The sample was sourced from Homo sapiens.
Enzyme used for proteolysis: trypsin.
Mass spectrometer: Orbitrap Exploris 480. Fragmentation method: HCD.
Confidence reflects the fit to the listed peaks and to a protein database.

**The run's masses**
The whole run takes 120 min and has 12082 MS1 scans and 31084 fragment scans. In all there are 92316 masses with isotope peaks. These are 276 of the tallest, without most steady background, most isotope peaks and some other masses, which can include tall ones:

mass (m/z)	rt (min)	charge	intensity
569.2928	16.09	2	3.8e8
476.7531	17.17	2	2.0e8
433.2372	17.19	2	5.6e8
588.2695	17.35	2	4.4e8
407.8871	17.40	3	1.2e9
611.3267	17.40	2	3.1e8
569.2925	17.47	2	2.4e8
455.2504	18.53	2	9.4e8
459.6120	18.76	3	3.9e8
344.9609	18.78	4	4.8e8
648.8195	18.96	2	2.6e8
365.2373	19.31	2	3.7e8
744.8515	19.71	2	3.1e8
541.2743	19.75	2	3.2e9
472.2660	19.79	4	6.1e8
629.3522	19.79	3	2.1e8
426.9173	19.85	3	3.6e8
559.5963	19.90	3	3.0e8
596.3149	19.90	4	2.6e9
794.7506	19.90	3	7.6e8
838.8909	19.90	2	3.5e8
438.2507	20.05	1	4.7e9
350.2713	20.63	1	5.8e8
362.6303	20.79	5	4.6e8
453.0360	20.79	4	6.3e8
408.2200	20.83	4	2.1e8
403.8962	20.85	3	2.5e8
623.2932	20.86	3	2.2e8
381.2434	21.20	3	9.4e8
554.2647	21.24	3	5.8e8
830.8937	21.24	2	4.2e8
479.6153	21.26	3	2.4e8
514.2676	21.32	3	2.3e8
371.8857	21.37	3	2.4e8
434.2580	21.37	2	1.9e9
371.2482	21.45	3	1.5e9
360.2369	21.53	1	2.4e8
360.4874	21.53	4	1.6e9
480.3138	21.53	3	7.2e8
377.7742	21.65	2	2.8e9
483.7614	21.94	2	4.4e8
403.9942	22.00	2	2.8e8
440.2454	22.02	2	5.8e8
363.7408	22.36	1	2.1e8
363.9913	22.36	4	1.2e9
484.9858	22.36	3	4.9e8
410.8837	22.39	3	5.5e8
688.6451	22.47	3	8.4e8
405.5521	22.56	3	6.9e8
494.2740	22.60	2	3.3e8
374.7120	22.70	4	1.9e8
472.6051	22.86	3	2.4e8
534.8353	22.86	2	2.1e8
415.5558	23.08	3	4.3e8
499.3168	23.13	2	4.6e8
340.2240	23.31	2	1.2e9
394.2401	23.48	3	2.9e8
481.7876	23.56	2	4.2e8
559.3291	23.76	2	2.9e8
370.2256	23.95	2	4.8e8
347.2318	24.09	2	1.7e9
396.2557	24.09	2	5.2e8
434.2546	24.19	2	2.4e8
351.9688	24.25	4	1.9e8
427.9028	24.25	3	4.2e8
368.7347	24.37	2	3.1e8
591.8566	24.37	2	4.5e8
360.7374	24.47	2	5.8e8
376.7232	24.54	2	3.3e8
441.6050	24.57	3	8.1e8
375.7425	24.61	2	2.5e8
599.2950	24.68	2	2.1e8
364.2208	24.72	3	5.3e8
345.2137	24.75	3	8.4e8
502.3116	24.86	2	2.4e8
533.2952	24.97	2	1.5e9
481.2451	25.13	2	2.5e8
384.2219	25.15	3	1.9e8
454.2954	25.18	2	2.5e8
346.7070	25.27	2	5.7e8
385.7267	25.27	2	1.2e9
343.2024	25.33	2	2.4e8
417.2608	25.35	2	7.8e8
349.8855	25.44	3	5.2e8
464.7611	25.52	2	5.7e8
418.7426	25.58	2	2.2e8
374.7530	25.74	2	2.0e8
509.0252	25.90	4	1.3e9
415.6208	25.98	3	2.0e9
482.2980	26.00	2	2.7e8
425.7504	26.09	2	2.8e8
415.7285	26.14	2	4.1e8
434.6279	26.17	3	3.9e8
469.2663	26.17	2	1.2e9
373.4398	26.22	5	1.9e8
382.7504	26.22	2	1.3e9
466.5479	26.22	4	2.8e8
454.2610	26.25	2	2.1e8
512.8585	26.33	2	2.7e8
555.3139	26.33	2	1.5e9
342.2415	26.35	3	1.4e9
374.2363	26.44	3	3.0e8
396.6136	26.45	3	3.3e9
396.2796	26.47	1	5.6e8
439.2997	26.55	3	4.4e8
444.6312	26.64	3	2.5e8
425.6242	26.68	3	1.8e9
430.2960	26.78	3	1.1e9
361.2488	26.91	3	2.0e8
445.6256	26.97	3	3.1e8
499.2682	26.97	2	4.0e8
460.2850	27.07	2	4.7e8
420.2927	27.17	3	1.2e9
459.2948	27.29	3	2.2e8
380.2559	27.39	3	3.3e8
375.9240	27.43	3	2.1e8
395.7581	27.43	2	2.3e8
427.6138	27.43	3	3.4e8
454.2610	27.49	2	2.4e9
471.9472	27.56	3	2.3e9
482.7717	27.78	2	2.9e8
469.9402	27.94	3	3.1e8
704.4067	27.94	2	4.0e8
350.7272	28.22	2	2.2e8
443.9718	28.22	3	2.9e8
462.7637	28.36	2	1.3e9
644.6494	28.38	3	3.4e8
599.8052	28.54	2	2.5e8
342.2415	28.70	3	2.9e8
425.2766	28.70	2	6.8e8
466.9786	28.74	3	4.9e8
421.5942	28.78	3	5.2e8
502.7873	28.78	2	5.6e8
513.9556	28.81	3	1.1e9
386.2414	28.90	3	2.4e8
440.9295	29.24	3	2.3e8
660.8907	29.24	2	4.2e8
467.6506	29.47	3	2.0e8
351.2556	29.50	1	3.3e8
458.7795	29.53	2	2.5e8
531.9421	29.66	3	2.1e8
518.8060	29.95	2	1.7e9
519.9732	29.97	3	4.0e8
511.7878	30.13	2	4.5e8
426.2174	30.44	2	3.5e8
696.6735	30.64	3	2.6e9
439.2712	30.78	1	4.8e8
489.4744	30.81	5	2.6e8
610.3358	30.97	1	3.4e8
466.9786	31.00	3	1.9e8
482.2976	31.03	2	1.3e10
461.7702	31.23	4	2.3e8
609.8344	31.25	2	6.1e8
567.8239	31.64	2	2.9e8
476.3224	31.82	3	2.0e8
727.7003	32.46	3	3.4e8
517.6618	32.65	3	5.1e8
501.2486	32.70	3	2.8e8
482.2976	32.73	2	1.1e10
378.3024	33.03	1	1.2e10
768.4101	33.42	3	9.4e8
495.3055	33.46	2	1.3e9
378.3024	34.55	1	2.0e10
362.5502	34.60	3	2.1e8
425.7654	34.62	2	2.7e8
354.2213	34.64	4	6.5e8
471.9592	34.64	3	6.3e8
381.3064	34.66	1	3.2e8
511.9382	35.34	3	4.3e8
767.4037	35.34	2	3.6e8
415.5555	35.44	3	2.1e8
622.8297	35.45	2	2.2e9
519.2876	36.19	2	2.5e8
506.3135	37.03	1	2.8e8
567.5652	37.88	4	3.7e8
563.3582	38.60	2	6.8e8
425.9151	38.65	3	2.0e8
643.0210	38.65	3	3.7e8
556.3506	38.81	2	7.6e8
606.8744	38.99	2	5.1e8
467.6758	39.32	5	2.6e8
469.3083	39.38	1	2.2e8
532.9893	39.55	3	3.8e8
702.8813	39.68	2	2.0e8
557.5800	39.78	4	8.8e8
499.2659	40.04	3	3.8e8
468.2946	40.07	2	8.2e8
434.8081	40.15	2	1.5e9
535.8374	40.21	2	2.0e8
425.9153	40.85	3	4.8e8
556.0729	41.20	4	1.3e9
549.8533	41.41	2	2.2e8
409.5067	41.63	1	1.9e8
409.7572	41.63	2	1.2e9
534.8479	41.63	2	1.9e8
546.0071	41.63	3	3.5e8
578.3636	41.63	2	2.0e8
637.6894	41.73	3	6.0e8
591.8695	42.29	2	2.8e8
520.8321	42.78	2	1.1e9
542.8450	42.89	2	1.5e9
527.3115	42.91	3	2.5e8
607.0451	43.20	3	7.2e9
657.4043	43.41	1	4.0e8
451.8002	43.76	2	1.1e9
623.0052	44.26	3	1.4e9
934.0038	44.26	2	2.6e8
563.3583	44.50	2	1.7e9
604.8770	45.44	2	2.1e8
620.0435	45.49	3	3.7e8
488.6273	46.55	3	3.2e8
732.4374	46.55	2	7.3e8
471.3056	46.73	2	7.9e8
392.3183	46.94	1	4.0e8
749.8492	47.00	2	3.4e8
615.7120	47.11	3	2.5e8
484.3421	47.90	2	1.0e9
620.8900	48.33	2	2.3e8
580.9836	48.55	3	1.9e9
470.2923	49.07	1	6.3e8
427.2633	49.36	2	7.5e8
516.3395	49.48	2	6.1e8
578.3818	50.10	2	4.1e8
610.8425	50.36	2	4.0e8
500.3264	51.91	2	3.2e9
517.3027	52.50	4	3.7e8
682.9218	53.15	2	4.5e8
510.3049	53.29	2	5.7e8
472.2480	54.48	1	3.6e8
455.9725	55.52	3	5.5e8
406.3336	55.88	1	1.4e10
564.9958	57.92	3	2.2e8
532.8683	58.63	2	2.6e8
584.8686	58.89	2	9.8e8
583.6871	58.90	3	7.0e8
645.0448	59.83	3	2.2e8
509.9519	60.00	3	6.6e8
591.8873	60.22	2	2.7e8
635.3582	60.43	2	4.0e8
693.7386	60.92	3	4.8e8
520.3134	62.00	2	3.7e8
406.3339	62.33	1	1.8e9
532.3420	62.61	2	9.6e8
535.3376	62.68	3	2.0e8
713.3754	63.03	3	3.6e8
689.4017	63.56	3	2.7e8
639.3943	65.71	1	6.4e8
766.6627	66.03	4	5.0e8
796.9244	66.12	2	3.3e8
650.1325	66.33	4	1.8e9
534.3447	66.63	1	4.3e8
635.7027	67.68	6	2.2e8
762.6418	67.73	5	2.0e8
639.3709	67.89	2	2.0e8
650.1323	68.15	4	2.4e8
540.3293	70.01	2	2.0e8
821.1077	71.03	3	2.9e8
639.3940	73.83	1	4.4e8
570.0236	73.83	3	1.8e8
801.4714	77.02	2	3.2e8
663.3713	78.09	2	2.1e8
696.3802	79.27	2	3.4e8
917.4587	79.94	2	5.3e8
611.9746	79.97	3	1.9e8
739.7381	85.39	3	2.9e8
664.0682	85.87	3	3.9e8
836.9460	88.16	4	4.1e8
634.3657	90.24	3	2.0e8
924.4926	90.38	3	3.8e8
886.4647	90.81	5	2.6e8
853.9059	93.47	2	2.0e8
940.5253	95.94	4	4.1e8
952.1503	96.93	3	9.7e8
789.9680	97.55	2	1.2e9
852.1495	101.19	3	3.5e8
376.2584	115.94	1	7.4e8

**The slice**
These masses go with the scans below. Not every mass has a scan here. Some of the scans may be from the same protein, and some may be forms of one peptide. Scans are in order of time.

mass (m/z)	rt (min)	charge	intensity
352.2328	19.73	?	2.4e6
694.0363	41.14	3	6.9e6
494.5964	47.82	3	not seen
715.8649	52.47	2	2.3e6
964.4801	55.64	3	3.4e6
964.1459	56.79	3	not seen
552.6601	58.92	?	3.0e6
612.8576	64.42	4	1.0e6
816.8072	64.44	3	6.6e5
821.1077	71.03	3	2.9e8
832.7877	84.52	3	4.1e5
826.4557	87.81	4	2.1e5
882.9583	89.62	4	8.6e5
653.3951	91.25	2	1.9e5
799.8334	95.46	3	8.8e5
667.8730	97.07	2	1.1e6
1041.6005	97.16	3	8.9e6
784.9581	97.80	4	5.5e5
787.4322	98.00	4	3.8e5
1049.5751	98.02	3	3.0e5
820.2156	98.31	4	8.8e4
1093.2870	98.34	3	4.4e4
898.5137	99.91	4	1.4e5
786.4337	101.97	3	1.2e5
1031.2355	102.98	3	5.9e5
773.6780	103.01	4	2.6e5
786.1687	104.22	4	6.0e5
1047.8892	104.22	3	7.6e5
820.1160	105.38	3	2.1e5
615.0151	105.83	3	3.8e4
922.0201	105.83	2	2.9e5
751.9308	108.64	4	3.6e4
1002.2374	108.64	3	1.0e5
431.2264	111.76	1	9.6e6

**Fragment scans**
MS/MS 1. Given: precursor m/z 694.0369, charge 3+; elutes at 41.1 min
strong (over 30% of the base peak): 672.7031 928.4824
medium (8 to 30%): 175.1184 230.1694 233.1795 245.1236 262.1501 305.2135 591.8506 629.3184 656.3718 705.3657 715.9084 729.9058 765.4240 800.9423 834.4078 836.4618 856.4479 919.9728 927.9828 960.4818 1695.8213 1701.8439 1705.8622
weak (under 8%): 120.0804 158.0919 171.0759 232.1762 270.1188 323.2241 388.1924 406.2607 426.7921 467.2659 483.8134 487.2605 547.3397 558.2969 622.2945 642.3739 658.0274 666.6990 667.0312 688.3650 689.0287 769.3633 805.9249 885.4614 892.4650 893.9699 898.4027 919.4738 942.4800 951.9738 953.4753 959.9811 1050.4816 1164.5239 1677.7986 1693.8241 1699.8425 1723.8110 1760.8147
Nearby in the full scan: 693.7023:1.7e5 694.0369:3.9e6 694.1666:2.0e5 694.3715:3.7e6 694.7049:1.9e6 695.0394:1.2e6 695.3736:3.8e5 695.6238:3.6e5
Peptide call: (tmtpro)-TK(tmtpro)NSE(me)EFAAAM(ox)SR
Probability: 60%
Ions assigned: y1 175.1184; y2 262.1501; y6 622.2945; y7 769.3633; y8 898.4027; b1 406.2607; b5 2+ 591.8506; b6 2+ 656.3718; b7 2+ 729.9058; b8 2+ 765.4240; b9 2+ 800.9423; b10 2+ 836.4618; y1-NH3 158.0919; y2-NH3 245.1236; y5-CH4SO 487.2605; y6-CH4SO 558.2969; y7-CH4SO 705.3657; y8-CH4SO 834.4078; parent-CH4SO 3+ 672.7031; parent-NH3 3+ 688.3650; Imm-F 120.0804; tag ion 305.2135

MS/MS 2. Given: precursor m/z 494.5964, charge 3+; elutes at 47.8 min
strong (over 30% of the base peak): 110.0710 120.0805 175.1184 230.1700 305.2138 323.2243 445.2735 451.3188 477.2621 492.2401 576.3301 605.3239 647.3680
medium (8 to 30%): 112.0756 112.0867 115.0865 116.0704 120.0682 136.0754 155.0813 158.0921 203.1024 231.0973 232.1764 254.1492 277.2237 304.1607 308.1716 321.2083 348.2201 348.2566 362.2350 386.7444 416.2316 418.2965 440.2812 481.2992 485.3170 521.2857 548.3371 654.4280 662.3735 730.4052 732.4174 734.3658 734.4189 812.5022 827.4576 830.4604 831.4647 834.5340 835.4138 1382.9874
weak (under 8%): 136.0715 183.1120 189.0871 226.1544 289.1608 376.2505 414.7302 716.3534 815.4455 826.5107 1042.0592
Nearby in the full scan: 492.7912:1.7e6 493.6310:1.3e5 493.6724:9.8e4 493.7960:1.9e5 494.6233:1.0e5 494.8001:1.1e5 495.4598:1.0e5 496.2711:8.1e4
Peptide call: (tmtpro)-GN(deam)VATEISTER
Probability: 99%
Ions assigned: y1 175.1184; y2 304.1607; y4 492.2401; y5 605.3239; y6 734.3658; y7 835.4138; b1 362.2350; b2 477.2621; b3 576.3301; b4 647.3680; y1-NH3 158.0921; y6-H2O 716.3534; b5-H2O 730.4052; a3 548.3371; Imm-R-NH3 112.0867; tag ion 305.2138

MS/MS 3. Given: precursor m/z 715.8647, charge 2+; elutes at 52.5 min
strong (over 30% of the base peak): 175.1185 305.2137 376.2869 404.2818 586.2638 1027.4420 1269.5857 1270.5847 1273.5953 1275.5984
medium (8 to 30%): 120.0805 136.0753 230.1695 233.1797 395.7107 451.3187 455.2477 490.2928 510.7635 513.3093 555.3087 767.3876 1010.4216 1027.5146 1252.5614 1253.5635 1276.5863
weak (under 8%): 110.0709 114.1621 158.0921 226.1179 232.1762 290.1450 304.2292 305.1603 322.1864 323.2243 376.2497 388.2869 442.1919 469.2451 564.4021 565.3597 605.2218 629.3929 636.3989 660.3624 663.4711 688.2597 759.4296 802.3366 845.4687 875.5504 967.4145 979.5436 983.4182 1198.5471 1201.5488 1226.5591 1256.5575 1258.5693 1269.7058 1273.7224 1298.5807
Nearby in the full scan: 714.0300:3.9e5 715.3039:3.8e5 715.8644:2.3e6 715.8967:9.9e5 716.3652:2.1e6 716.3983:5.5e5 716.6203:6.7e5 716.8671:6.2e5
Peptide call: (tmtpro)-VPQTDM(diox)TFR
Probability: 85%
Ions assigned: y1 175.1185; y2 322.1864; y4 586.2638; y6 802.3366; y8 1027.4420; b1 404.2818; b3 629.3929; b5 845.4687; y1-NH3 158.0921; y2-NH3 305.1603; y8-NH3 1010.4216; a1 376.2869; int(PQ) 226.1179; int(PQTD) 442.1919; int(PQTDM(diox)) 605.2218; Imm-F 120.0805; tag ion 305.2137

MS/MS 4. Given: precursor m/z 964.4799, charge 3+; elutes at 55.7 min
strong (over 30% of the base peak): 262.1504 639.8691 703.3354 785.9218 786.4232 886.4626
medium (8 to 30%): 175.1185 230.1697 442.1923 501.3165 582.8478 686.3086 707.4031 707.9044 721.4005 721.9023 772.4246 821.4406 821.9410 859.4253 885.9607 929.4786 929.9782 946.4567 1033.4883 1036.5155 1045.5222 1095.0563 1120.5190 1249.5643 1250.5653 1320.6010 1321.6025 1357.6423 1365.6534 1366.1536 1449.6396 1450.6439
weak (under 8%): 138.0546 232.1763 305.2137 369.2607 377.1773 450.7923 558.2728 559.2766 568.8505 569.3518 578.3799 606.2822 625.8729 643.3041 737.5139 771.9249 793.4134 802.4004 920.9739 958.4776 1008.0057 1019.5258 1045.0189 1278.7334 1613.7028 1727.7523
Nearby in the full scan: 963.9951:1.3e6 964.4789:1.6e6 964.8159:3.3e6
Peptide call: (tmtpro)-K(tmtpro)YTYNYEAESSSGVPGTADSR as its M+1 isotope
Probability: 90%
Ions assigned: y1 175.1185; y2 262.1504; y3 377.1773; y6 606.2822; y7 703.3354; y8 802.4004; y9 859.4253; y10 946.4567; y11 1033.4883; y12 1120.5190; y13 1249.5643; y14 1320.6010; y15 1449.6396; b1 737.5139; b1 2+ 369.2607; b2 2+ 450.7923; b3 2+ 501.3165; b4 2+ 582.8478; b5 1278.7334; b5 2+ 639.8691; b6 2+ 721.4005; b7 2+ 785.9218; b8 2+ 821.4406; b9 2+ 885.9607; b10 2+ 929.4786; b13 2+ 1045.0189; y7-NH3 686.3086; b13-NH3 2+ 1036.5155; parent-NH3 3+ 958.4776; int(PGTAD) 442.1923; tag ion 305.2137; b6 2+ isotope 721.9023; b7 2+ isotope 786.4232; b8 2+ isotope 821.9410; b9 2+ isotope 886.4626; b10 2+ isotope 929.9782; b13 2+ isotope 1045.5222; y13 isotope 1250.5653; y14 isotope 1321.6025; y15 isotope 1450.6439

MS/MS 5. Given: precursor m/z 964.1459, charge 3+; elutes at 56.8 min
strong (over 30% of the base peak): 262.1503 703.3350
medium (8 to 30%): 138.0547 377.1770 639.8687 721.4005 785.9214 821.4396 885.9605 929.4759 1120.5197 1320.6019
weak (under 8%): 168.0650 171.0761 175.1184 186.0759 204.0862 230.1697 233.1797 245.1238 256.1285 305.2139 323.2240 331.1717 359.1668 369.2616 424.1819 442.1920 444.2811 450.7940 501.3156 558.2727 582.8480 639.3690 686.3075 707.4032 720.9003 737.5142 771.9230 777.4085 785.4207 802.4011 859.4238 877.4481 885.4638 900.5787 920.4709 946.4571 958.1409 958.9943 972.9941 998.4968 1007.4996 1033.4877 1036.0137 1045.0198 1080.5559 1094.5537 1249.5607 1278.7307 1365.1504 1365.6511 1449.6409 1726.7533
Peptide call: (tmtpro)-K(tmtpro)YTYNYEAESSSGVPGTADSR
Probability: 99%
Ions assigned: y1 175.1184; y2 262.1503; y3 377.1770; y7 703.3350; y8 802.4011; y9 859.4238; y10 946.4571; y11 1033.4877; y12 1120.5197; y13 1249.5607; y14 1320.6019; y15 1449.6409; y17 1726.7533; b1 737.5142; b1 2+ 369.2616; b2 900.5787; b2 2+ 450.7940; b3 2+ 501.3156; b4 2+ 582.8480; b5 1278.7307; b5 2+ 639.8687; b6 2+ 721.4005; b7 2+ 785.9214; b8 2+ 821.4396; b9 2+ 885.9605; b10 2+ 929.4759; b11 2+ 972.9941; b13 2+ 1045.0198; b14 2+ 1094.5537; y2-NH3 245.1238; y3-H2O 359.1668; y7-NH3 686.3075; b7-NH3 2+ 777.4085; b9-NH3 2+ 877.4481; b10-H2O 2+ 920.4709; b12-H2O 2+ 1007.4996; b13-H2O 2+ 1036.0137; parent-H2O 3+ 958.1409; int(PGT) 256.1285; int(PGTAD) 442.1920; tag ion 305.2139

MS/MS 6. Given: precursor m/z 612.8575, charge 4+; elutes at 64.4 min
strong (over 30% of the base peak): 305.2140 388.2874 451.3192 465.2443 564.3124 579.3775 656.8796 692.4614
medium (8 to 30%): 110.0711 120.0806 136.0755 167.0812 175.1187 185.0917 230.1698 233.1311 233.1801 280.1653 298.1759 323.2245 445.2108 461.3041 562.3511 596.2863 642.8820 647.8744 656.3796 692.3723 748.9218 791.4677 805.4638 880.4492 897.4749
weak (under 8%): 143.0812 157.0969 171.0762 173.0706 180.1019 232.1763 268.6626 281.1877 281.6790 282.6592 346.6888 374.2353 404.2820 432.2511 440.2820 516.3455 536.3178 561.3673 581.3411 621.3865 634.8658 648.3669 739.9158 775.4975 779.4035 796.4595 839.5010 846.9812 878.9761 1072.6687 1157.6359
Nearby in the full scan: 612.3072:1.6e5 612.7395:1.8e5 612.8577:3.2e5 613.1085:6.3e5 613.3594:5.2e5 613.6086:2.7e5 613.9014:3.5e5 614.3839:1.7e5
Peptide call: (tmtpro)-C(cam)VQSTK(tmtpro)PSLM(ox)IQK(tmtpro)
Probability: 99%
Ions assigned: y1 451.3192; y2 579.3775; y3 692.4614; y4 839.5010; b1 465.2443; b2 564.3124; b3 692.3723; b4 779.4035; b5 880.4492; b6 2+ 656.8796; b8 2+ 748.9218; b9 2+ 805.4638; b10 2+ 878.9761; y2-H2O 561.3673; y2-NH3 562.3511; y2-NH3 2+ 281.6790; y4-CH4SO 775.4975; y7-CH4SO 1072.6687; b6-H2O 2+ 647.8744; b6-NH3 2+ 648.3669; b8-H2O 2+ 739.9158; b9-H2O 2+ 796.4595; a2 536.3178; int(PS-CO) 157.0969; int(PS-H2O) 167.0812; int(PS) 185.0917; int(PSL-H2O) 280.1653; int(PSL) 298.1759; int(PSLM(ox)) 445.2108; int(STK(tmtpro)) 621.3865; tag ion 305.2140

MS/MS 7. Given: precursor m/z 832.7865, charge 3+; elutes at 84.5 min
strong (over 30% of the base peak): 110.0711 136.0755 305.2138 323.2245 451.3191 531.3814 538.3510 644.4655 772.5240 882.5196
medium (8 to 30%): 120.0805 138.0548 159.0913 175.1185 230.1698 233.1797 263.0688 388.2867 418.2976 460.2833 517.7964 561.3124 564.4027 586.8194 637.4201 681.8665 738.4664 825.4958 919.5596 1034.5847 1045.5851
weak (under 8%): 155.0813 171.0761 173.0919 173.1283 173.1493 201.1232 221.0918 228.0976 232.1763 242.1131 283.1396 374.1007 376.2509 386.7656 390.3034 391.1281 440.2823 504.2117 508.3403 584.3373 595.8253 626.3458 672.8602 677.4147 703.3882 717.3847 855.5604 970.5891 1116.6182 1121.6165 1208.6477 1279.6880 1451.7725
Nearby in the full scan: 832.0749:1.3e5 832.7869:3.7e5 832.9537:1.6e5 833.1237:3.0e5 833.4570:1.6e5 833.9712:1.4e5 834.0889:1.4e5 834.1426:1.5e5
Peptide call: (tmtpro)-LLLQM(ox)DSSATAYGSTVSK(tmtpro)
Probability: 99%
Ions assigned: y1 451.3191; y2 538.3510; y3 637.4201; y4 738.4664; y5 825.4958; y6 882.5196; y7 1045.5851; y8 1116.6182; b1 418.2976; b2 531.3814; b3 644.4655; b4 772.5240; b5 919.5596; b6 1034.5847; b7 1121.6165; b8 1208.6477; b9 1279.6880; b11 1451.7725; b5-CH4SO 855.5604; b6-CH4SO 970.5891; a1 390.3034; int(AT-H2O) 155.0813; int(AT) 173.0919; int(TV-CO) 173.1283; int(TV) 201.1232; int(YG) 221.0918; int(M(ox)D) 263.0688; int(QM(ox)D) 391.1281; int(LQM(ox)D) 504.2117; Imm-Y 136.0755; tag ion 305.2138

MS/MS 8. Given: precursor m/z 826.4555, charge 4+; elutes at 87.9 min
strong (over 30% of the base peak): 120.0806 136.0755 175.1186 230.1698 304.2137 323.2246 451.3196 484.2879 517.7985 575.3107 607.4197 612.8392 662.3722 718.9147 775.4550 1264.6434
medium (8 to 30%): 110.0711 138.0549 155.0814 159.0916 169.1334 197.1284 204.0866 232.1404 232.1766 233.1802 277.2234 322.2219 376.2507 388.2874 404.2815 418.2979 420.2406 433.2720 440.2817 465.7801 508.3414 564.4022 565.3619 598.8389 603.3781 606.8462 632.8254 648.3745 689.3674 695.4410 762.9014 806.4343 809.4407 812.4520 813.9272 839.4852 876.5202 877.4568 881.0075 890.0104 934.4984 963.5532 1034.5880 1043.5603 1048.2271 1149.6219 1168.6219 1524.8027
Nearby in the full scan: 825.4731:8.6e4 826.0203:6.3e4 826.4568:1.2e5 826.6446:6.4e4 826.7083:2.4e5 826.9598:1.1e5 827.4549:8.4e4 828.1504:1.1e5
Peptide call: (tmtpro)-DK(tmtpro)DQEVLLQTFLDDASPGDK(tmtpro)R
Probability: 99%
Ions assigned: y1 175.1186; y2 607.4197; y2 2+ 304.2137; y5 876.5202; y6 963.5532; y7 1034.5880; y7 2+ 517.7985; y8 1149.6219; y8 2+ 575.3107; y9 1264.6434; y9 2+ 632.8254; y10 2+ 689.3674; y11 1524.8027; y11 2+ 762.9014; y13 2+ 877.4568; y18 2+ 1168.6219; b1 420.2406; b3 2+ 484.2879; b5 2+ 612.8392; b6 2+ 662.3722; b7 2+ 718.9147; b8 2+ 775.4550; b9 2+ 839.4852; b10 2+ 890.0104; b20 3+ 1043.5603; b10-H2O 2+ 881.0075; int(PG) 155.0814; Imm-F 120.0806

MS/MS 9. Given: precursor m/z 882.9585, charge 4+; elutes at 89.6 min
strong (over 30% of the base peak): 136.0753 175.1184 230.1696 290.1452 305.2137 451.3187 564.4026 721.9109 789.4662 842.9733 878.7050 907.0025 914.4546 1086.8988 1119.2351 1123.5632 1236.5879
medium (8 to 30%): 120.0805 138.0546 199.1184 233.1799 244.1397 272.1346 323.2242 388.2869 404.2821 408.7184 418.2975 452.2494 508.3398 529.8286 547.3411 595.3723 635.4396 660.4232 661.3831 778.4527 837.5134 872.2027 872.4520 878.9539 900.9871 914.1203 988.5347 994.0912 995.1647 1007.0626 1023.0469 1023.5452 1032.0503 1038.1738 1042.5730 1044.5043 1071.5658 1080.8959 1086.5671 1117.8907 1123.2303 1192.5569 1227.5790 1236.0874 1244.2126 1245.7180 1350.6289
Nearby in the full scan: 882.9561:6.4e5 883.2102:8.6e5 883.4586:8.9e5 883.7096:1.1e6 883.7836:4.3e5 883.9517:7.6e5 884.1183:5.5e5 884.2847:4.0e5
Peptide call: (tmtpro)-LELELRPTGEIEQYSVSATYELQREDR
Probability: 99%
Ions assigned: y1 175.1184; y2 290.1452; y6 2+ 408.7184; y21 2+ 1236.0874; y23 3+ 914.1203; b1 418.2975; b2 547.3411; b3 660.4232; b4 789.4662; b6 2+ 529.8286; b10 2+ 721.9109; b11 2+ 778.4527; b12 2+ 842.9733; b13 2+ 907.0025; b14 2+ 988.5347; b15 2+ 1032.0503; y2-H2O 272.1346; y9-NH3 1192.5569; y11-NH3 1350.6289; y21-NH3 2+ 1227.5790; b15-H2O 2+ 1023.0469; b15-NH3 2+ 1023.5452; parent-NH3 4+ 878.7050; Imm-Y 136.0753; tag ion 305.2137; parent-NH3 4+ isotope 878.9539; y21 2+ isotope 1236.5879

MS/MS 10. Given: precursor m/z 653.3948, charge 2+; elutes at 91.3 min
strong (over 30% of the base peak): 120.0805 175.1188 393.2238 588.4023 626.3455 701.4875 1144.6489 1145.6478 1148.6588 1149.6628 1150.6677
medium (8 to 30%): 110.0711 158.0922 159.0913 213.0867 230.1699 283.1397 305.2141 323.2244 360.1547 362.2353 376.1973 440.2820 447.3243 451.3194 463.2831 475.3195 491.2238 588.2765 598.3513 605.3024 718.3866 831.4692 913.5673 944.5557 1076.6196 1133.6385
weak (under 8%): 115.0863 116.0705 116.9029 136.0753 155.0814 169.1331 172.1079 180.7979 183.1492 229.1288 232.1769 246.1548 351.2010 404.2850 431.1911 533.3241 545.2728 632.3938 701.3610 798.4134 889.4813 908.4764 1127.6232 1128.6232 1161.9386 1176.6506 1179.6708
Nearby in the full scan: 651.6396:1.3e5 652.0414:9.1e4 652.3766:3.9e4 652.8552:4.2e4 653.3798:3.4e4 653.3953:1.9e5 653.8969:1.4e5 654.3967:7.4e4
Peptide call: (tmtpro)-GIIIPDFAR
Probability: 99%
Ions assigned: y1 175.1188; y2 246.1548; y3 393.2238; y5 605.3024; y6 718.3866; y7 831.4692; y8 944.5557; b1 362.2353; b2 475.3195; b3 588.4023; b4 701.4875; b6 913.5673; y1-NH3 158.0922; y2-NH3 229.1288; y3-NH3 376.1973; y4-NH3 491.2238; y5-NH3 588.2765; y6-NH3 701.3610; a2 447.3243; int(PD) 213.0867; int(PDF) 360.1547; int(PDFA) 431.1911; Imm-F 120.0805; tag ion 305.2141

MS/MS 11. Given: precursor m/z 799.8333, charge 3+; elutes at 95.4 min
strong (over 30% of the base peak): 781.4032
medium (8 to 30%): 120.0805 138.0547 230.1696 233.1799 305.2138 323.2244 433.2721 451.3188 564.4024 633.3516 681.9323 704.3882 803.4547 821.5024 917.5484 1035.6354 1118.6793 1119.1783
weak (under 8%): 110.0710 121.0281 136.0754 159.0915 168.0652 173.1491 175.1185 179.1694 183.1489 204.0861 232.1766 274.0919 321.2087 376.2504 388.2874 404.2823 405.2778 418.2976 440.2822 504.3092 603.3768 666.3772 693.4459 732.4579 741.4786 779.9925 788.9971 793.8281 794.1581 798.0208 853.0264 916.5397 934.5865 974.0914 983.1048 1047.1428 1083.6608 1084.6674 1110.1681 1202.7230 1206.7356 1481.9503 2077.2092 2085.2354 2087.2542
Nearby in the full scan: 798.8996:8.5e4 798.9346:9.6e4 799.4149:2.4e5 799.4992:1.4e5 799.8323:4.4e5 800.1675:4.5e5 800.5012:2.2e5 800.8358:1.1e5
Peptide call: none found

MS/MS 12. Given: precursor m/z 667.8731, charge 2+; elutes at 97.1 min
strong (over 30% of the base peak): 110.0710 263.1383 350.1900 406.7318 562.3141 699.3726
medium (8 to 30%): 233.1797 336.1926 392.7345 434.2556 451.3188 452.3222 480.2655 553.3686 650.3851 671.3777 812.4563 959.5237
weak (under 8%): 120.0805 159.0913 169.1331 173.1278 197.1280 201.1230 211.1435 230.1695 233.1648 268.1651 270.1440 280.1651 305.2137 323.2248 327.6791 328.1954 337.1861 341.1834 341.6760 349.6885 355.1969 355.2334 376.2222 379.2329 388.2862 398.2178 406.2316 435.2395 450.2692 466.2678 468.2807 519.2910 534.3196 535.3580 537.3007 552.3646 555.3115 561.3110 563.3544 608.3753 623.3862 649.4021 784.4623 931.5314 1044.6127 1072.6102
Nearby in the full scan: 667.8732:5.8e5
Peptide call: (tmtpro)-EQHLFLPF
Probability: 95%
Ions assigned: y2 263.1383; y3 376.2222; b1 434.2556; b2 562.3141; b3 699.3726; b4 812.4563; b4 2+ 406.7318; b5 959.5237; b5 2+ 480.2655; b6 1072.6102; b4-NH3 2+ 398.2178; a2 534.3196; a3 671.3777; a4 784.4623; a5 931.5314; a6 1044.6127; int(LP) 211.1435; Imm-H 110.0710; Imm-F 120.0805; tag ion 305.2137

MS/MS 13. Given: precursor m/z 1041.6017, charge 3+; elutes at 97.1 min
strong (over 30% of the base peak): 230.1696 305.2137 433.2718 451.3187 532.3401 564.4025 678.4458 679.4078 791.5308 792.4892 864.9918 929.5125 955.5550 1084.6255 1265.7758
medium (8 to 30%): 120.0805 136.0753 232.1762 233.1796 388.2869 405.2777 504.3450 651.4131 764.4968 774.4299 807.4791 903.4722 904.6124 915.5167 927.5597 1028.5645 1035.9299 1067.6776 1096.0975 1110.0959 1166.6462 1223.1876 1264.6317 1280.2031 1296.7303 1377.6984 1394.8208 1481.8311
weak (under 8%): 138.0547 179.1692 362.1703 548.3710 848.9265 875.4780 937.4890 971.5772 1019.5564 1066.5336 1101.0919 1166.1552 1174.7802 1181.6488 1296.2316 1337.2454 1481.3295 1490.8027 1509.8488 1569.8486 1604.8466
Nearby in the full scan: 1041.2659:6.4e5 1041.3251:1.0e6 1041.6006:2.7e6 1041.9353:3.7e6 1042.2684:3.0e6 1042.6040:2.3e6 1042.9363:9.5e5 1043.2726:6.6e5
Peptide call: (tmtpro)-QVFLYPEK(tmtpro)DEPTYILNIK(tmtpro)
Probability: 99%
Ions assigned: y1 451.3187; y2 564.4025; y3 678.4458; y4 791.5308; y5 904.6124; y6 1067.6776; y8 1265.7758; y9 1394.8208; y10 1509.8488; y11 2+ 971.5772; y13 2+ 1084.6255; y14 2+ 1166.1552; y16 2+ 1296.2316; b1 433.2718; b2 532.3401; b3 679.4078; b4 792.4892; b5 955.5550; b7 1181.6488; b8 2+ 807.4791; b9 2+ 864.9918; b10 2+ 929.5125; b12 2+ 1028.5645; b13 2+ 1110.0959; b14 2+ 1166.6462; b15 2+ 1223.1876; b16 2+ 1280.2031; y17-NH3 2+ 1337.2454; b12-H2O 2+ 1019.5564; b13-H2O 2+ 1101.0919; a1 405.2777; a2 504.3450; a3 651.4131; a4 764.4968; a5 927.5597; parent-NH3 3+ 1035.9299; int(PTY) 362.1703; int(PEK(tmtpro)D) 774.4299; int(PEK(tmtpro)DE) 903.4722; Imm-F 120.0805; Imm-Y 136.0753; tag ion 305.2137; y16 2+ isotope 1296.7303

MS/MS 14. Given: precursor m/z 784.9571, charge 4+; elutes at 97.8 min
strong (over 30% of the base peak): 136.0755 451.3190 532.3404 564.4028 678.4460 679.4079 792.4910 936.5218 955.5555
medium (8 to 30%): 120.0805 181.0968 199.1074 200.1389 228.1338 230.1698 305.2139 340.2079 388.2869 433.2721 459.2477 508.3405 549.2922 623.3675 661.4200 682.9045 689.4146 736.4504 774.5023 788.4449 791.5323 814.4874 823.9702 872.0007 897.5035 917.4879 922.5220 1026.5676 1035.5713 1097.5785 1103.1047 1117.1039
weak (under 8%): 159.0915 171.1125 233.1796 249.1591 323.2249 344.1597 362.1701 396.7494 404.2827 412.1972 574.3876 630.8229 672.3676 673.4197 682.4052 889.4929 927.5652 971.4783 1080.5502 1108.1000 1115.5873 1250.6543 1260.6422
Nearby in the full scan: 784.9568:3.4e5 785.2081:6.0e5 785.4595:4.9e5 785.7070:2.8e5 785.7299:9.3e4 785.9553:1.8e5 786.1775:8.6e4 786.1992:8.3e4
Compared with scan 13, the neutral mass is about 14.02 Da heavier. Shared peaks include that scan's b2, b3, b4, b5, y1, y2, y3 and y4. Shifted by that mass, divided by the ion's charge: that scan's b8 2+ to 814.4874, b9 2+ to 872.0007, b10 2+ to 936.5218, b12 2+ to 1035.5713, b13 2+ to 1117.1039.
Peptide call: (tmtpro)-QVFLYPE(me)K(tmtpro)DEPTYILNIK(tmtpro)
Probability: 80%
Lower-ranked matches: (tmtpro)-QVFLYPEK(tmtpro)D(me)EPTYILNIK(tmtpro), probability 5%
The peaks do not settle the modification site.
Ions assigned for the leading candidate: y1 451.3190; y2 564.4028; y3 678.4460; y4 791.5323; b1 433.2721; b2 532.3404; b3 679.4079; b4 792.4910; b5 955.5555; b8 2+ 814.4874; b9 2+ 872.0007; b10 2+ 936.5218; b12 2+ 1035.5713; b13 2+ 1117.1039; y3-NH3 661.4200; y4-NH3 774.5023; b12-H2O 2+ 1026.5676; b13-H2O 2+ 1108.1000; a5 927.5652; int(PT-CO) 171.1125; int(PT-H2O) 181.0968; int(PT) 199.1074; int(LN-CO) 200.1389; int(LN) 228.1338; int(PTY-H2O) 344.1597; int(PTY) 362.1701; int(PE(me)K(tmtpro)) 673.4197; int(PE(me)K(tmtpro)D) 788.4449; int(PE(me)K(tmtpro)DE) 917.4879; Imm-F 120.0805; Imm-Y 136.0755; tag ion 305.2139

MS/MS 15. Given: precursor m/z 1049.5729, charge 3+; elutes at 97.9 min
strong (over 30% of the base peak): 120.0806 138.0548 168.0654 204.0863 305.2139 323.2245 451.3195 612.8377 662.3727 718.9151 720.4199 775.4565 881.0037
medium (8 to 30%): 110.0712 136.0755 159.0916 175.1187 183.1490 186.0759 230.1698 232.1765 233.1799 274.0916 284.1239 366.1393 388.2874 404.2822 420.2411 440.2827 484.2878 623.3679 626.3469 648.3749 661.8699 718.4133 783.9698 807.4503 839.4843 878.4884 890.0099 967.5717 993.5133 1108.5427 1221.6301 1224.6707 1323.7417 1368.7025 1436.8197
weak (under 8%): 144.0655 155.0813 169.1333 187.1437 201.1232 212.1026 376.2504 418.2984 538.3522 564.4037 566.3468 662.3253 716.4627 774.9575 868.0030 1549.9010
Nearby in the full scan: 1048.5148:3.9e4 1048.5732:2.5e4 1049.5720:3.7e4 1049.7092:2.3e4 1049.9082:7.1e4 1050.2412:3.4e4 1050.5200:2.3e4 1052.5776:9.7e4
Relative to scan 8, the neutral mass is about 156.10 Da lighter. The peaks in common include scan 8's b1, b3 2+, b5 2+, b6 2+, b7 2+, b8 2+, b9 2+ and b10 2+. Shifted by that mass: scan 8's y2 to 451.3195 (y1 here), y5 to 720.4199 (y4 here), y6 to 807.4503 (y5 here), y7 to 878.4884 (y6 here), y8 to 993.5133 (y7 here).
Peptide call: (tmtpro)-DK(tmtpro)DQEVLLQTFLDDASPGDK(tmtpro)
Probability: 99%
Ions assigned: y1 451.3195; y2 566.3468; y3 623.3679; y4 720.4199; y5 807.4503; y6 878.4884; y7 993.5133; y8 1108.5427; y9 1221.6301; y10 1368.7025; b1 420.2411; b3 967.5717; b3 2+ 484.2878; b5 1224.6707; b5 2+ 612.8377; b6 1323.7417; b6 2+ 662.3727; b7 1436.8197; b7 2+ 718.9151; b8 1549.9010; b8 2+ 775.4565; b9 2+ 839.4843; b10 2+ 890.0099; b10-H2O 2+ 881.0037; int(PG) 155.0813; Imm-F 120.0806; tag ion 305.2139

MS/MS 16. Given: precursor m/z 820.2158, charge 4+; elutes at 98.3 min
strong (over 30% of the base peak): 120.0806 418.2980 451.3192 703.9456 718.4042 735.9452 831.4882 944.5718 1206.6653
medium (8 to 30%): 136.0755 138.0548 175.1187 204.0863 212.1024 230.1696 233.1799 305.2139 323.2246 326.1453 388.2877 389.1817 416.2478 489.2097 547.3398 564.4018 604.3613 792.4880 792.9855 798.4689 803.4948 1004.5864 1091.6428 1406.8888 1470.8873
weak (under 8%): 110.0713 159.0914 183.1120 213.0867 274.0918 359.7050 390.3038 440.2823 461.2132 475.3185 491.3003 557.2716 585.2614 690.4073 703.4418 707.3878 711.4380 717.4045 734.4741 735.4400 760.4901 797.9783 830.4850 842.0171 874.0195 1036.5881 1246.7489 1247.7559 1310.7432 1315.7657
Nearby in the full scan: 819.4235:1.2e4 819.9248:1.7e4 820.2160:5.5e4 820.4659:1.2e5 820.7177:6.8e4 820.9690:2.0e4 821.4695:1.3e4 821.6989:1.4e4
Peptide call: (tmtpro)-IEGNLIFDPNNYLPK(tmtpro)E(me)SM(ox)LK(tmtpro)
Probability: 90%
Ions assigned: y1 451.3192; y2 564.4018; y3 711.4380; y4 798.4689; y7 1470.8873; y7 2+ 735.9452; y8 2+ 792.4880; y9 2+ 874.0195; y12 2+ 1036.5881; b1 418.2980; b2 547.3398; b3 604.3613; b4 718.4042; b5 831.4882; b6 944.5718; b7 1091.6428; b8 1206.6653; y4-CH4SO 734.4741; y7-CH4SO 1406.8888; y7-CH4SO 2+ 703.9456; y8-CH4SO 2+ 760.4901; y9-CH4SO 2+ 842.0171; y12-CH4SO 2+ 1004.5864; a1 390.3038; a4 690.4073; a5 803.4948; int(PN) 212.1024; int(DP) 213.0867; int(PNN) 326.1453; int(PNNY) 489.2097; Imm-F 120.0806; Imm-Y 136.0755; tag ion 305.2139; y8 2+ isotope 792.9855

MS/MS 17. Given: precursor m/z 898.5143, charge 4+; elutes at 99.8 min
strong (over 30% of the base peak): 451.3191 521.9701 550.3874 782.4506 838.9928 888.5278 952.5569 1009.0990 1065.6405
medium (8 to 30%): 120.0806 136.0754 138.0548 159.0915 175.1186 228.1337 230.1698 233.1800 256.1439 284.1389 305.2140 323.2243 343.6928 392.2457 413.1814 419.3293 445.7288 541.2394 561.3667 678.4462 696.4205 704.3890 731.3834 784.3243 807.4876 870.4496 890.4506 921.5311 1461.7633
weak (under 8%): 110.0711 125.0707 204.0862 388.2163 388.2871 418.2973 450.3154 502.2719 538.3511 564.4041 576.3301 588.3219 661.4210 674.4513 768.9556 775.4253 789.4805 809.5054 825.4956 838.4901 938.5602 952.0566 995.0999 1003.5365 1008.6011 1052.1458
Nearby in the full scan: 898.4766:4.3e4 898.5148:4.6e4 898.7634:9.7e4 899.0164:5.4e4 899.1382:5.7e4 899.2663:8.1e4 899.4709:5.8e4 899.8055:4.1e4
Peptide call: unassigned

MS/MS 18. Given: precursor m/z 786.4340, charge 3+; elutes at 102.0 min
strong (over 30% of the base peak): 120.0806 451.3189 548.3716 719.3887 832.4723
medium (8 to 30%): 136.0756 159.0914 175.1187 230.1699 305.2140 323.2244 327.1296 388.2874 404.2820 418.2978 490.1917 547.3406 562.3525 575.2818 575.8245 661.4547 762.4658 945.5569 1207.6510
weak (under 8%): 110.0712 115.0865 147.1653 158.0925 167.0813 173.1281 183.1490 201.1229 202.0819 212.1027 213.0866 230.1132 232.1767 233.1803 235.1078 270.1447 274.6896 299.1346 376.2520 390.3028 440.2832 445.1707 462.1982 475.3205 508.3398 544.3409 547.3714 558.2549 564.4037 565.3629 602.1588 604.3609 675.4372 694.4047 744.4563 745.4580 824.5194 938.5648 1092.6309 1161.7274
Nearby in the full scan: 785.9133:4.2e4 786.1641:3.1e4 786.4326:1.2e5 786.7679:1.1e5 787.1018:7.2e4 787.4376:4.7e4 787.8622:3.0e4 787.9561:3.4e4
Against scan 16, this peptide measures about 920.55 Da lighter. Shared peaks include that scan's b1, b2, b3 and y1.
Peptide call: (tmtpro)-IEGN(deam)LIFDPN(deam)NYLPK(tmtpro)
Probability: 90%
Lower-ranked matches: (tmtpro)-IEGN(deam)LIFDPNN(deam)YLPK(tmtpro), probability 5%
The peaks do not settle the modification site.
Ions assigned for the leading candidate: y1 451.3189; y2 548.3716; y2 2+ 274.6896; y3 661.4547; y4 824.5194; y5 938.5648; y7 2+ 575.8245; b1 418.2978; b2 547.3406; b3 604.3609; b4 719.3887; b5 832.4723; b6 945.5569; b7 1092.6309; b8 1207.6510; a1 390.3028; int(DP) 213.0866; int(PN(deam)N) 327.1296; int(PN(deam)NY) 490.1917; Imm-F 120.0806; Imm-Y 136.0756; tag ion 305.2140

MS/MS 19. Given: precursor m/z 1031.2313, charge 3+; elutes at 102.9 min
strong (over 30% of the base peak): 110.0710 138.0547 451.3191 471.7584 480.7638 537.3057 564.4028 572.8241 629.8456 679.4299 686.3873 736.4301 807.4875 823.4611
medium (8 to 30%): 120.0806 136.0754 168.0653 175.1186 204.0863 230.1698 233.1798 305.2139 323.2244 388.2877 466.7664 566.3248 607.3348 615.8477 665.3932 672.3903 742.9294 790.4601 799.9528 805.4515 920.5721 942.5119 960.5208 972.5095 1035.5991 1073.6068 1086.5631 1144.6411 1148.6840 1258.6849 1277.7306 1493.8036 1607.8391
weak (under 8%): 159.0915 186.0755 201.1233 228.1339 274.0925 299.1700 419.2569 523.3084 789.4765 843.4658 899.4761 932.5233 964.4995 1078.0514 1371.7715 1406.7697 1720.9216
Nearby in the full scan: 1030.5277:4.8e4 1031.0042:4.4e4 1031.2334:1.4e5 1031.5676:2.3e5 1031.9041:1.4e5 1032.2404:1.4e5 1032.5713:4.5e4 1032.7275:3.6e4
Peptide call: (tmtpro)-NFVASHIANILNSEELDIQDLK(tmtpro)
Probability: 99%
Ions assigned: y1 451.3191; y2 564.4028; y3 679.4299; y4 807.4875; y5 920.5721; y6 1035.5991; y7 1148.6840; y8 1277.7306; y9 1406.7697; y10 1493.8036; y11 1607.8391; y12 1720.9216; b1 419.2569; b2 566.3248; b3 665.3932; b4 736.4301; b5 823.4611; b6 960.5208; b6 2+ 480.7638; b7 1073.6068; b7 2+ 537.3057; b8 1144.6411; b8 2+ 572.8241; b9 1258.6849; b9 2+ 629.8456; b10 1371.7715; b10 2+ 686.3873; b11 2+ 742.9294; b12 2+ 799.9528; b13 2+ 843.4658; b15 2+ 972.5095; b17 2+ 1086.5631; y4-H2O 789.4765; y4-NH3 790.4601; b5-H2O 805.4515; b6-H2O 942.5119; b6-H2O 2+ 471.7584; b14-NH3 2+ 899.4761; b17-NH3 2+ 1078.0514; a6 932.5233; int(NI) 228.1339; int(IAN) 299.1700; Imm-H 110.0710; Imm-F 120.0806; tag ion 305.2139

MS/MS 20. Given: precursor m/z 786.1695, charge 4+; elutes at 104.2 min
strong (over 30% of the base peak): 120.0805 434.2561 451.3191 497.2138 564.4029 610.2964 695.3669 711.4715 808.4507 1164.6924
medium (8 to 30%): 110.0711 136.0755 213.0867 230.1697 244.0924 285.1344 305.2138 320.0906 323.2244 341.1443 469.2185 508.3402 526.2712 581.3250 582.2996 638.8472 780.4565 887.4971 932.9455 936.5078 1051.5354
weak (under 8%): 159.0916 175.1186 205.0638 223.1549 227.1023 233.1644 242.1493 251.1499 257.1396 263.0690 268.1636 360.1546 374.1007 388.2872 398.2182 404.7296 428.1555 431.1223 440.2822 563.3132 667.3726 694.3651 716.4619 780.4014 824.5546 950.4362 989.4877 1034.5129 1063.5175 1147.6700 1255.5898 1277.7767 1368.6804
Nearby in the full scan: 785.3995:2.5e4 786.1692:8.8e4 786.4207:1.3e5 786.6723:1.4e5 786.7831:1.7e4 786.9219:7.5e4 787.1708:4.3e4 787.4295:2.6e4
Peptide call: (tmtpro)-EFNLQN(deam)M(ox)GLPDFHIPENLFLK(tmtpro)
Probability: 98%
Ions assigned: y1 451.3191; y2 564.4029; y3 711.4715; y4 824.5546; y7 1164.6924; y8 1277.7767; y12 2+ 887.4971; b1 434.2561; b2 581.3250; b3 695.3669; b4 808.4507; b5 936.5078; b6 1051.5354; b8 1255.5898; b9 1368.6804; b13 2+ 932.9455; b14 2+ 989.4877; y7-NH3 1147.6700; b2-H2O 563.3132; b6-NH3 1034.5129; a3 667.3726; a4 780.4565; int(M(ox)G) 205.0638; int(PD) 213.0867; int(HI-CO) 223.1549; int(PE) 227.1023; int(LQ) 242.1493; int(QN(deam)) 244.0924; int(HI) 251.1499; int(FH-CO) 257.1396; int(N(deam)M(ox)) 263.0690; int(GLP) 268.1636; int(FH) 285.1344; int(N(deam)M(ox)G) 320.0906; int(PEN) 341.1443; int(PDF) 360.1546; int(FHI) 398.2182; int(PDFH) 497.2138; int(PDFHI) 610.2964; Imm-H 110.0711; Imm-F 120.0805; tag ion 305.2138

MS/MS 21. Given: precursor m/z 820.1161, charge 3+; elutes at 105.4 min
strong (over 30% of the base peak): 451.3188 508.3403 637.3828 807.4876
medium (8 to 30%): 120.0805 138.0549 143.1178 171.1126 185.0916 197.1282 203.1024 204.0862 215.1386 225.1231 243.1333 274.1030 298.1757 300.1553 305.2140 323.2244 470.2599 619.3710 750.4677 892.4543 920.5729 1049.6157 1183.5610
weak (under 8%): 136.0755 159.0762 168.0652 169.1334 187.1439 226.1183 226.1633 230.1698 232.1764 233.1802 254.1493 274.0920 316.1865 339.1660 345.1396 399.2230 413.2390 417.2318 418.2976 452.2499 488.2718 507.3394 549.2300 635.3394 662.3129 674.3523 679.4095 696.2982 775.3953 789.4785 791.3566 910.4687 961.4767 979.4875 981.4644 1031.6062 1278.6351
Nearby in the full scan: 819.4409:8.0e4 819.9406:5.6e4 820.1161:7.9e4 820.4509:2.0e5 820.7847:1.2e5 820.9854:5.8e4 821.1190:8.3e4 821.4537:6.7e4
Peptide call: TTLTAFGFASADLIEIGLEGK(tmtpro)
Probability: 99%
Ions assigned: y1 451.3188; y1 2+ 226.1633; y2 508.3403; y3 637.3828; y4 750.4677; y5 807.4876; y6 920.5729; y7 1049.6157; b2 203.1024; b3 316.1865; b4 417.2318; b5 488.2718; b6 635.3394; b9 910.4687; b12 1183.5610; y3-H2O 619.3710; y5-H2O 789.4785; y7-H2O 1031.6062; b2-H2O 185.0916; b3-H2O 298.1757; b4-H2O 399.2230; b5-H2O 470.2599; b7-H2O 674.3523; b9-H2O 892.4543; b10-H2O 979.4875; b13-H2O 1278.6351; int(IG-CO) 143.1178; int(AS) 159.0762; int(IG) 171.1126; int(TL-CO) 187.1439; int(TL-H2O) 197.1282; int(TL) 215.1386; int(IE-H2O) 225.1231; int(IE) 243.1333; int(SAD) 274.1030; int(ADL) 300.1553; int(ASAD) 345.1396; int(ADLI) 413.2390; Imm-F 120.0805; tag ion 305.2140

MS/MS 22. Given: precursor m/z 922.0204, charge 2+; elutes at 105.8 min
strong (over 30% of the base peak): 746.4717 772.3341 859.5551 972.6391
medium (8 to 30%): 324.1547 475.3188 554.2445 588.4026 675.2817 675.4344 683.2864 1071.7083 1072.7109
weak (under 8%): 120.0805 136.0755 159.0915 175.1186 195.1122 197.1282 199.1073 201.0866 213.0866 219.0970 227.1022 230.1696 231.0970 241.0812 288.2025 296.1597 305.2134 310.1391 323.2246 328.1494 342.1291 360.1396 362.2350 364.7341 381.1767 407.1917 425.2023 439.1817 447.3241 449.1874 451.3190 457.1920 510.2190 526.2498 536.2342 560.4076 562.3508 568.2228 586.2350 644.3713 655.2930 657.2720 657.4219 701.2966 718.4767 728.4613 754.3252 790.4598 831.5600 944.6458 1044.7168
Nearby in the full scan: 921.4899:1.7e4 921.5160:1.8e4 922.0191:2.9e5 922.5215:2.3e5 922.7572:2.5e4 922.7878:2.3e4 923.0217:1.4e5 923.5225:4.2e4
Peptide call: (tmtpro)-GIISALLVPPETEEA
Probability: 99%
Ions assigned: y2 219.0970; y4 449.1874; y6 675.2817; y7 772.3341; b1 362.2350; b2 475.3188; b3 588.4026; b4 675.4344; b5 746.4717; b6 859.5551; b7 972.6391; b8 1071.7083; y2-H2O 201.0866; y6-H2O 657.2720; y7-H2O 754.3252; b4-H2O 657.4219; b5-H2O 728.4613; a2 447.3241; a3 560.4076; a5 718.4767; a6 831.5600; a7 944.6458; int(PP) 195.1122; int(VP) 197.1282; int(PE-CO) 199.1073; int(ET-H2O) 213.0866; int(PE) 227.1022; int(ET) 231.0970; int(PET-H2O) 310.1391; int(PPE) 324.1547; int(PET) 328.1494; int(ETE-H2O) 342.1291; int(ETE) 360.1396; int(PPET) 425.2023; int(PETE) 457.1920; int(PPETE) 554.2445; int(PETEE) 586.2350; int(PPETEE) 683.2864; tag ion 305.2134; b8 isotope 1072.7109

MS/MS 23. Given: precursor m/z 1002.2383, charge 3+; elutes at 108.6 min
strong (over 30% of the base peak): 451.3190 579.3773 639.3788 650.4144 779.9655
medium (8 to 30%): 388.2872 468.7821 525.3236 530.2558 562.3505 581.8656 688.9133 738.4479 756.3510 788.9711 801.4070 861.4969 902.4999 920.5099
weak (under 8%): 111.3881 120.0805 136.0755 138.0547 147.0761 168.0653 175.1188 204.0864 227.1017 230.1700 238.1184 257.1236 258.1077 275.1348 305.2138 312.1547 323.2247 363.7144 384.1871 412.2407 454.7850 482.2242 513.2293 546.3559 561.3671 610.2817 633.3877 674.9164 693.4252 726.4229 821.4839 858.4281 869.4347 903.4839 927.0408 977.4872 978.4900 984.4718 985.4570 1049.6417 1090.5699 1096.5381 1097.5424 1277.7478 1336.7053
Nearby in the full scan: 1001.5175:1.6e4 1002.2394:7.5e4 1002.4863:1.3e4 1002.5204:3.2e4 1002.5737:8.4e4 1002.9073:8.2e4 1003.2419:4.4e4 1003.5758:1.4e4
Peptide call: (tmtpro)-VHANPLLIDVVTYLVALIPEPSAQQ
Probability: 99%
Ions assigned: y1 147.0761; y2 275.1348; y5 530.2558; y7 756.3510; y8 869.4347; b4 726.4229; b4 2+ 363.7144; b5 2+ 412.2407; b6 2+ 468.7821; b7 1049.6417; b7 2+ 525.3236; b8 2+ 581.8656; b9 1277.7478; b9 2+ 639.3788; b10 2+ 688.9133; b11 2+ 738.4479; b12 2+ 788.9711; b14 2+ 927.0408; y2-H2O 257.1236; y2-NH3 258.1077; y5-NH3 513.2293; b12-H2O 2+ 779.9655; b13-H2O 2+ 861.4969; int(PSAQ) 384.1871; int(PEPSA) 482.2242; int(PEPSAQ) 610.2817; Imm-Y 136.0755; tag ion 305.2138

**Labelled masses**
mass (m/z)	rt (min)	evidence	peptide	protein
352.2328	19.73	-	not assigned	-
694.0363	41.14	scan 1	(tmtpro)-TK(tmtpro)NSE(me)EFAAAM(ox)SR (uncertain)	APOB, if the peptide is right
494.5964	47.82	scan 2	(tmtpro)-GN(deam)VATEISTER	APOB
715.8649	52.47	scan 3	(tmtpro)-VPQTDM(diox)TFR	APOB
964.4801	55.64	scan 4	(tmtpro)-K(tmtpro)YTYNYEAESSSGVPGTADSR as its M+1 isotope	APOB
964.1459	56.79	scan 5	(tmtpro)-K(tmtpro)YTYNYEAESSSGVPGTADSR	APOB
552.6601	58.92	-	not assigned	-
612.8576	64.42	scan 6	(tmtpro)-C(cam)VQSTK(tmtpro)PSLM(ox)IQK(tmtpro)	APOB
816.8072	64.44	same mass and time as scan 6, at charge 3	(tmtpro)-C(cam)VQSTK(tmtpro)PSLM(ox)IQK(tmtpro)	APOB
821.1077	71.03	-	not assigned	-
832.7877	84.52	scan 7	(tmtpro)-LLLQM(ox)DSSATAYGSTVSK(tmtpro)	APOB
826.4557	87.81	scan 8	(tmtpro)-DK(tmtpro)DQEVLLQTFLDDASPGDK(tmtpro)R	APOB
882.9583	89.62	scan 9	(tmtpro)-LELELRPTGEIEQYSVSATYELQREDR	APOB
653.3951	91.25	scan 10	(tmtpro)-GIIIPDFAR	APOB
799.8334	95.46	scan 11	not assigned	-
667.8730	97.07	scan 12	(tmtpro)-EQHLFLPF	APOB
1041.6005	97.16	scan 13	(tmtpro)-QVFLYPEK(tmtpro)DEPTYILNIK(tmtpro)	APOB
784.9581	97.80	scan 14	(tmtpro)-QVFLYPE(me)K(tmtpro)DEPTYILNIK(tmtpro) (site uncertain)	APOB
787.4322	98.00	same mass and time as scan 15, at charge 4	(tmtpro)-DK(tmtpro)DQEVLLQTFLDDASPGDK(tmtpro)	APOB
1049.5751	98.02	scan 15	(tmtpro)-DK(tmtpro)DQEVLLQTFLDDASPGDK(tmtpro)	APOB
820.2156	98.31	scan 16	(tmtpro)-IEGNLIFDPNNYLPK(tmtpro)E(me)SM(ox)LK(tmtpro)	APOB
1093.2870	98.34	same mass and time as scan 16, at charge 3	(tmtpro)-IEGNLIFDPNNYLPK(tmtpro)E(me)SM(ox)LK(tmtpro)	APOB
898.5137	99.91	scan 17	not assigned	-
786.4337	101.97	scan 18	(tmtpro)-IEGN(deam)LIFDPN(deam)NYLPK(tmtpro) (site uncertain)	APOB
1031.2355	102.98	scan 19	(tmtpro)-NFVASHIANILNSEELDIQDLK(tmtpro)	APOB
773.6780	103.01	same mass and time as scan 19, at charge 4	(tmtpro)-NFVASHIANILNSEELDIQDLK(tmtpro)	APOB
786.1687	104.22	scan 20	(tmtpro)-EFNLQN(deam)M(ox)GLPDFHIPENLFLK(tmtpro)	APOB
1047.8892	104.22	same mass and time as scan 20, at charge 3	(tmtpro)-EFNLQN(deam)M(ox)GLPDFHIPENLFLK(tmtpro)	APOB
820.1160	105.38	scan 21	TTLTAFGFASADLIEIGLEGK(tmtpro)	APOB
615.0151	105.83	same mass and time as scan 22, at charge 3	(tmtpro)-GIISALLVPPETEEA	APOB
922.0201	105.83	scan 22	(tmtpro)-GIISALLVPPETEEA	APOB
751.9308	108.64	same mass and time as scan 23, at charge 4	(tmtpro)-VHANPLLIDVVTYLVALIPEPSAQQ	APOB
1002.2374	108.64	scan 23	(tmtpro)-VHANPLLIDVVTYLVALIPEPSAQQ	APOB
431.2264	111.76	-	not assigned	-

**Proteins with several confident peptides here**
- Scans 2, 3, 4, 5, 6, 7, 8, 9, 10, 12, 13, 14, 15, 16, 18, 19, 20, 21, 22 and 23: 18 peptides of Apolipoprotein B-100 (APOB, P04114). These scans cover residues 51-71, 140-157, 159-173, 197-207, 263-270, 401-425, 513-525, 538-558, 591-612, 655-695, 888-896, 1001-1027, 1146-1163, 1216-1224 and 1260-1280 of its 4563 residues. Scan 1 may belong here too.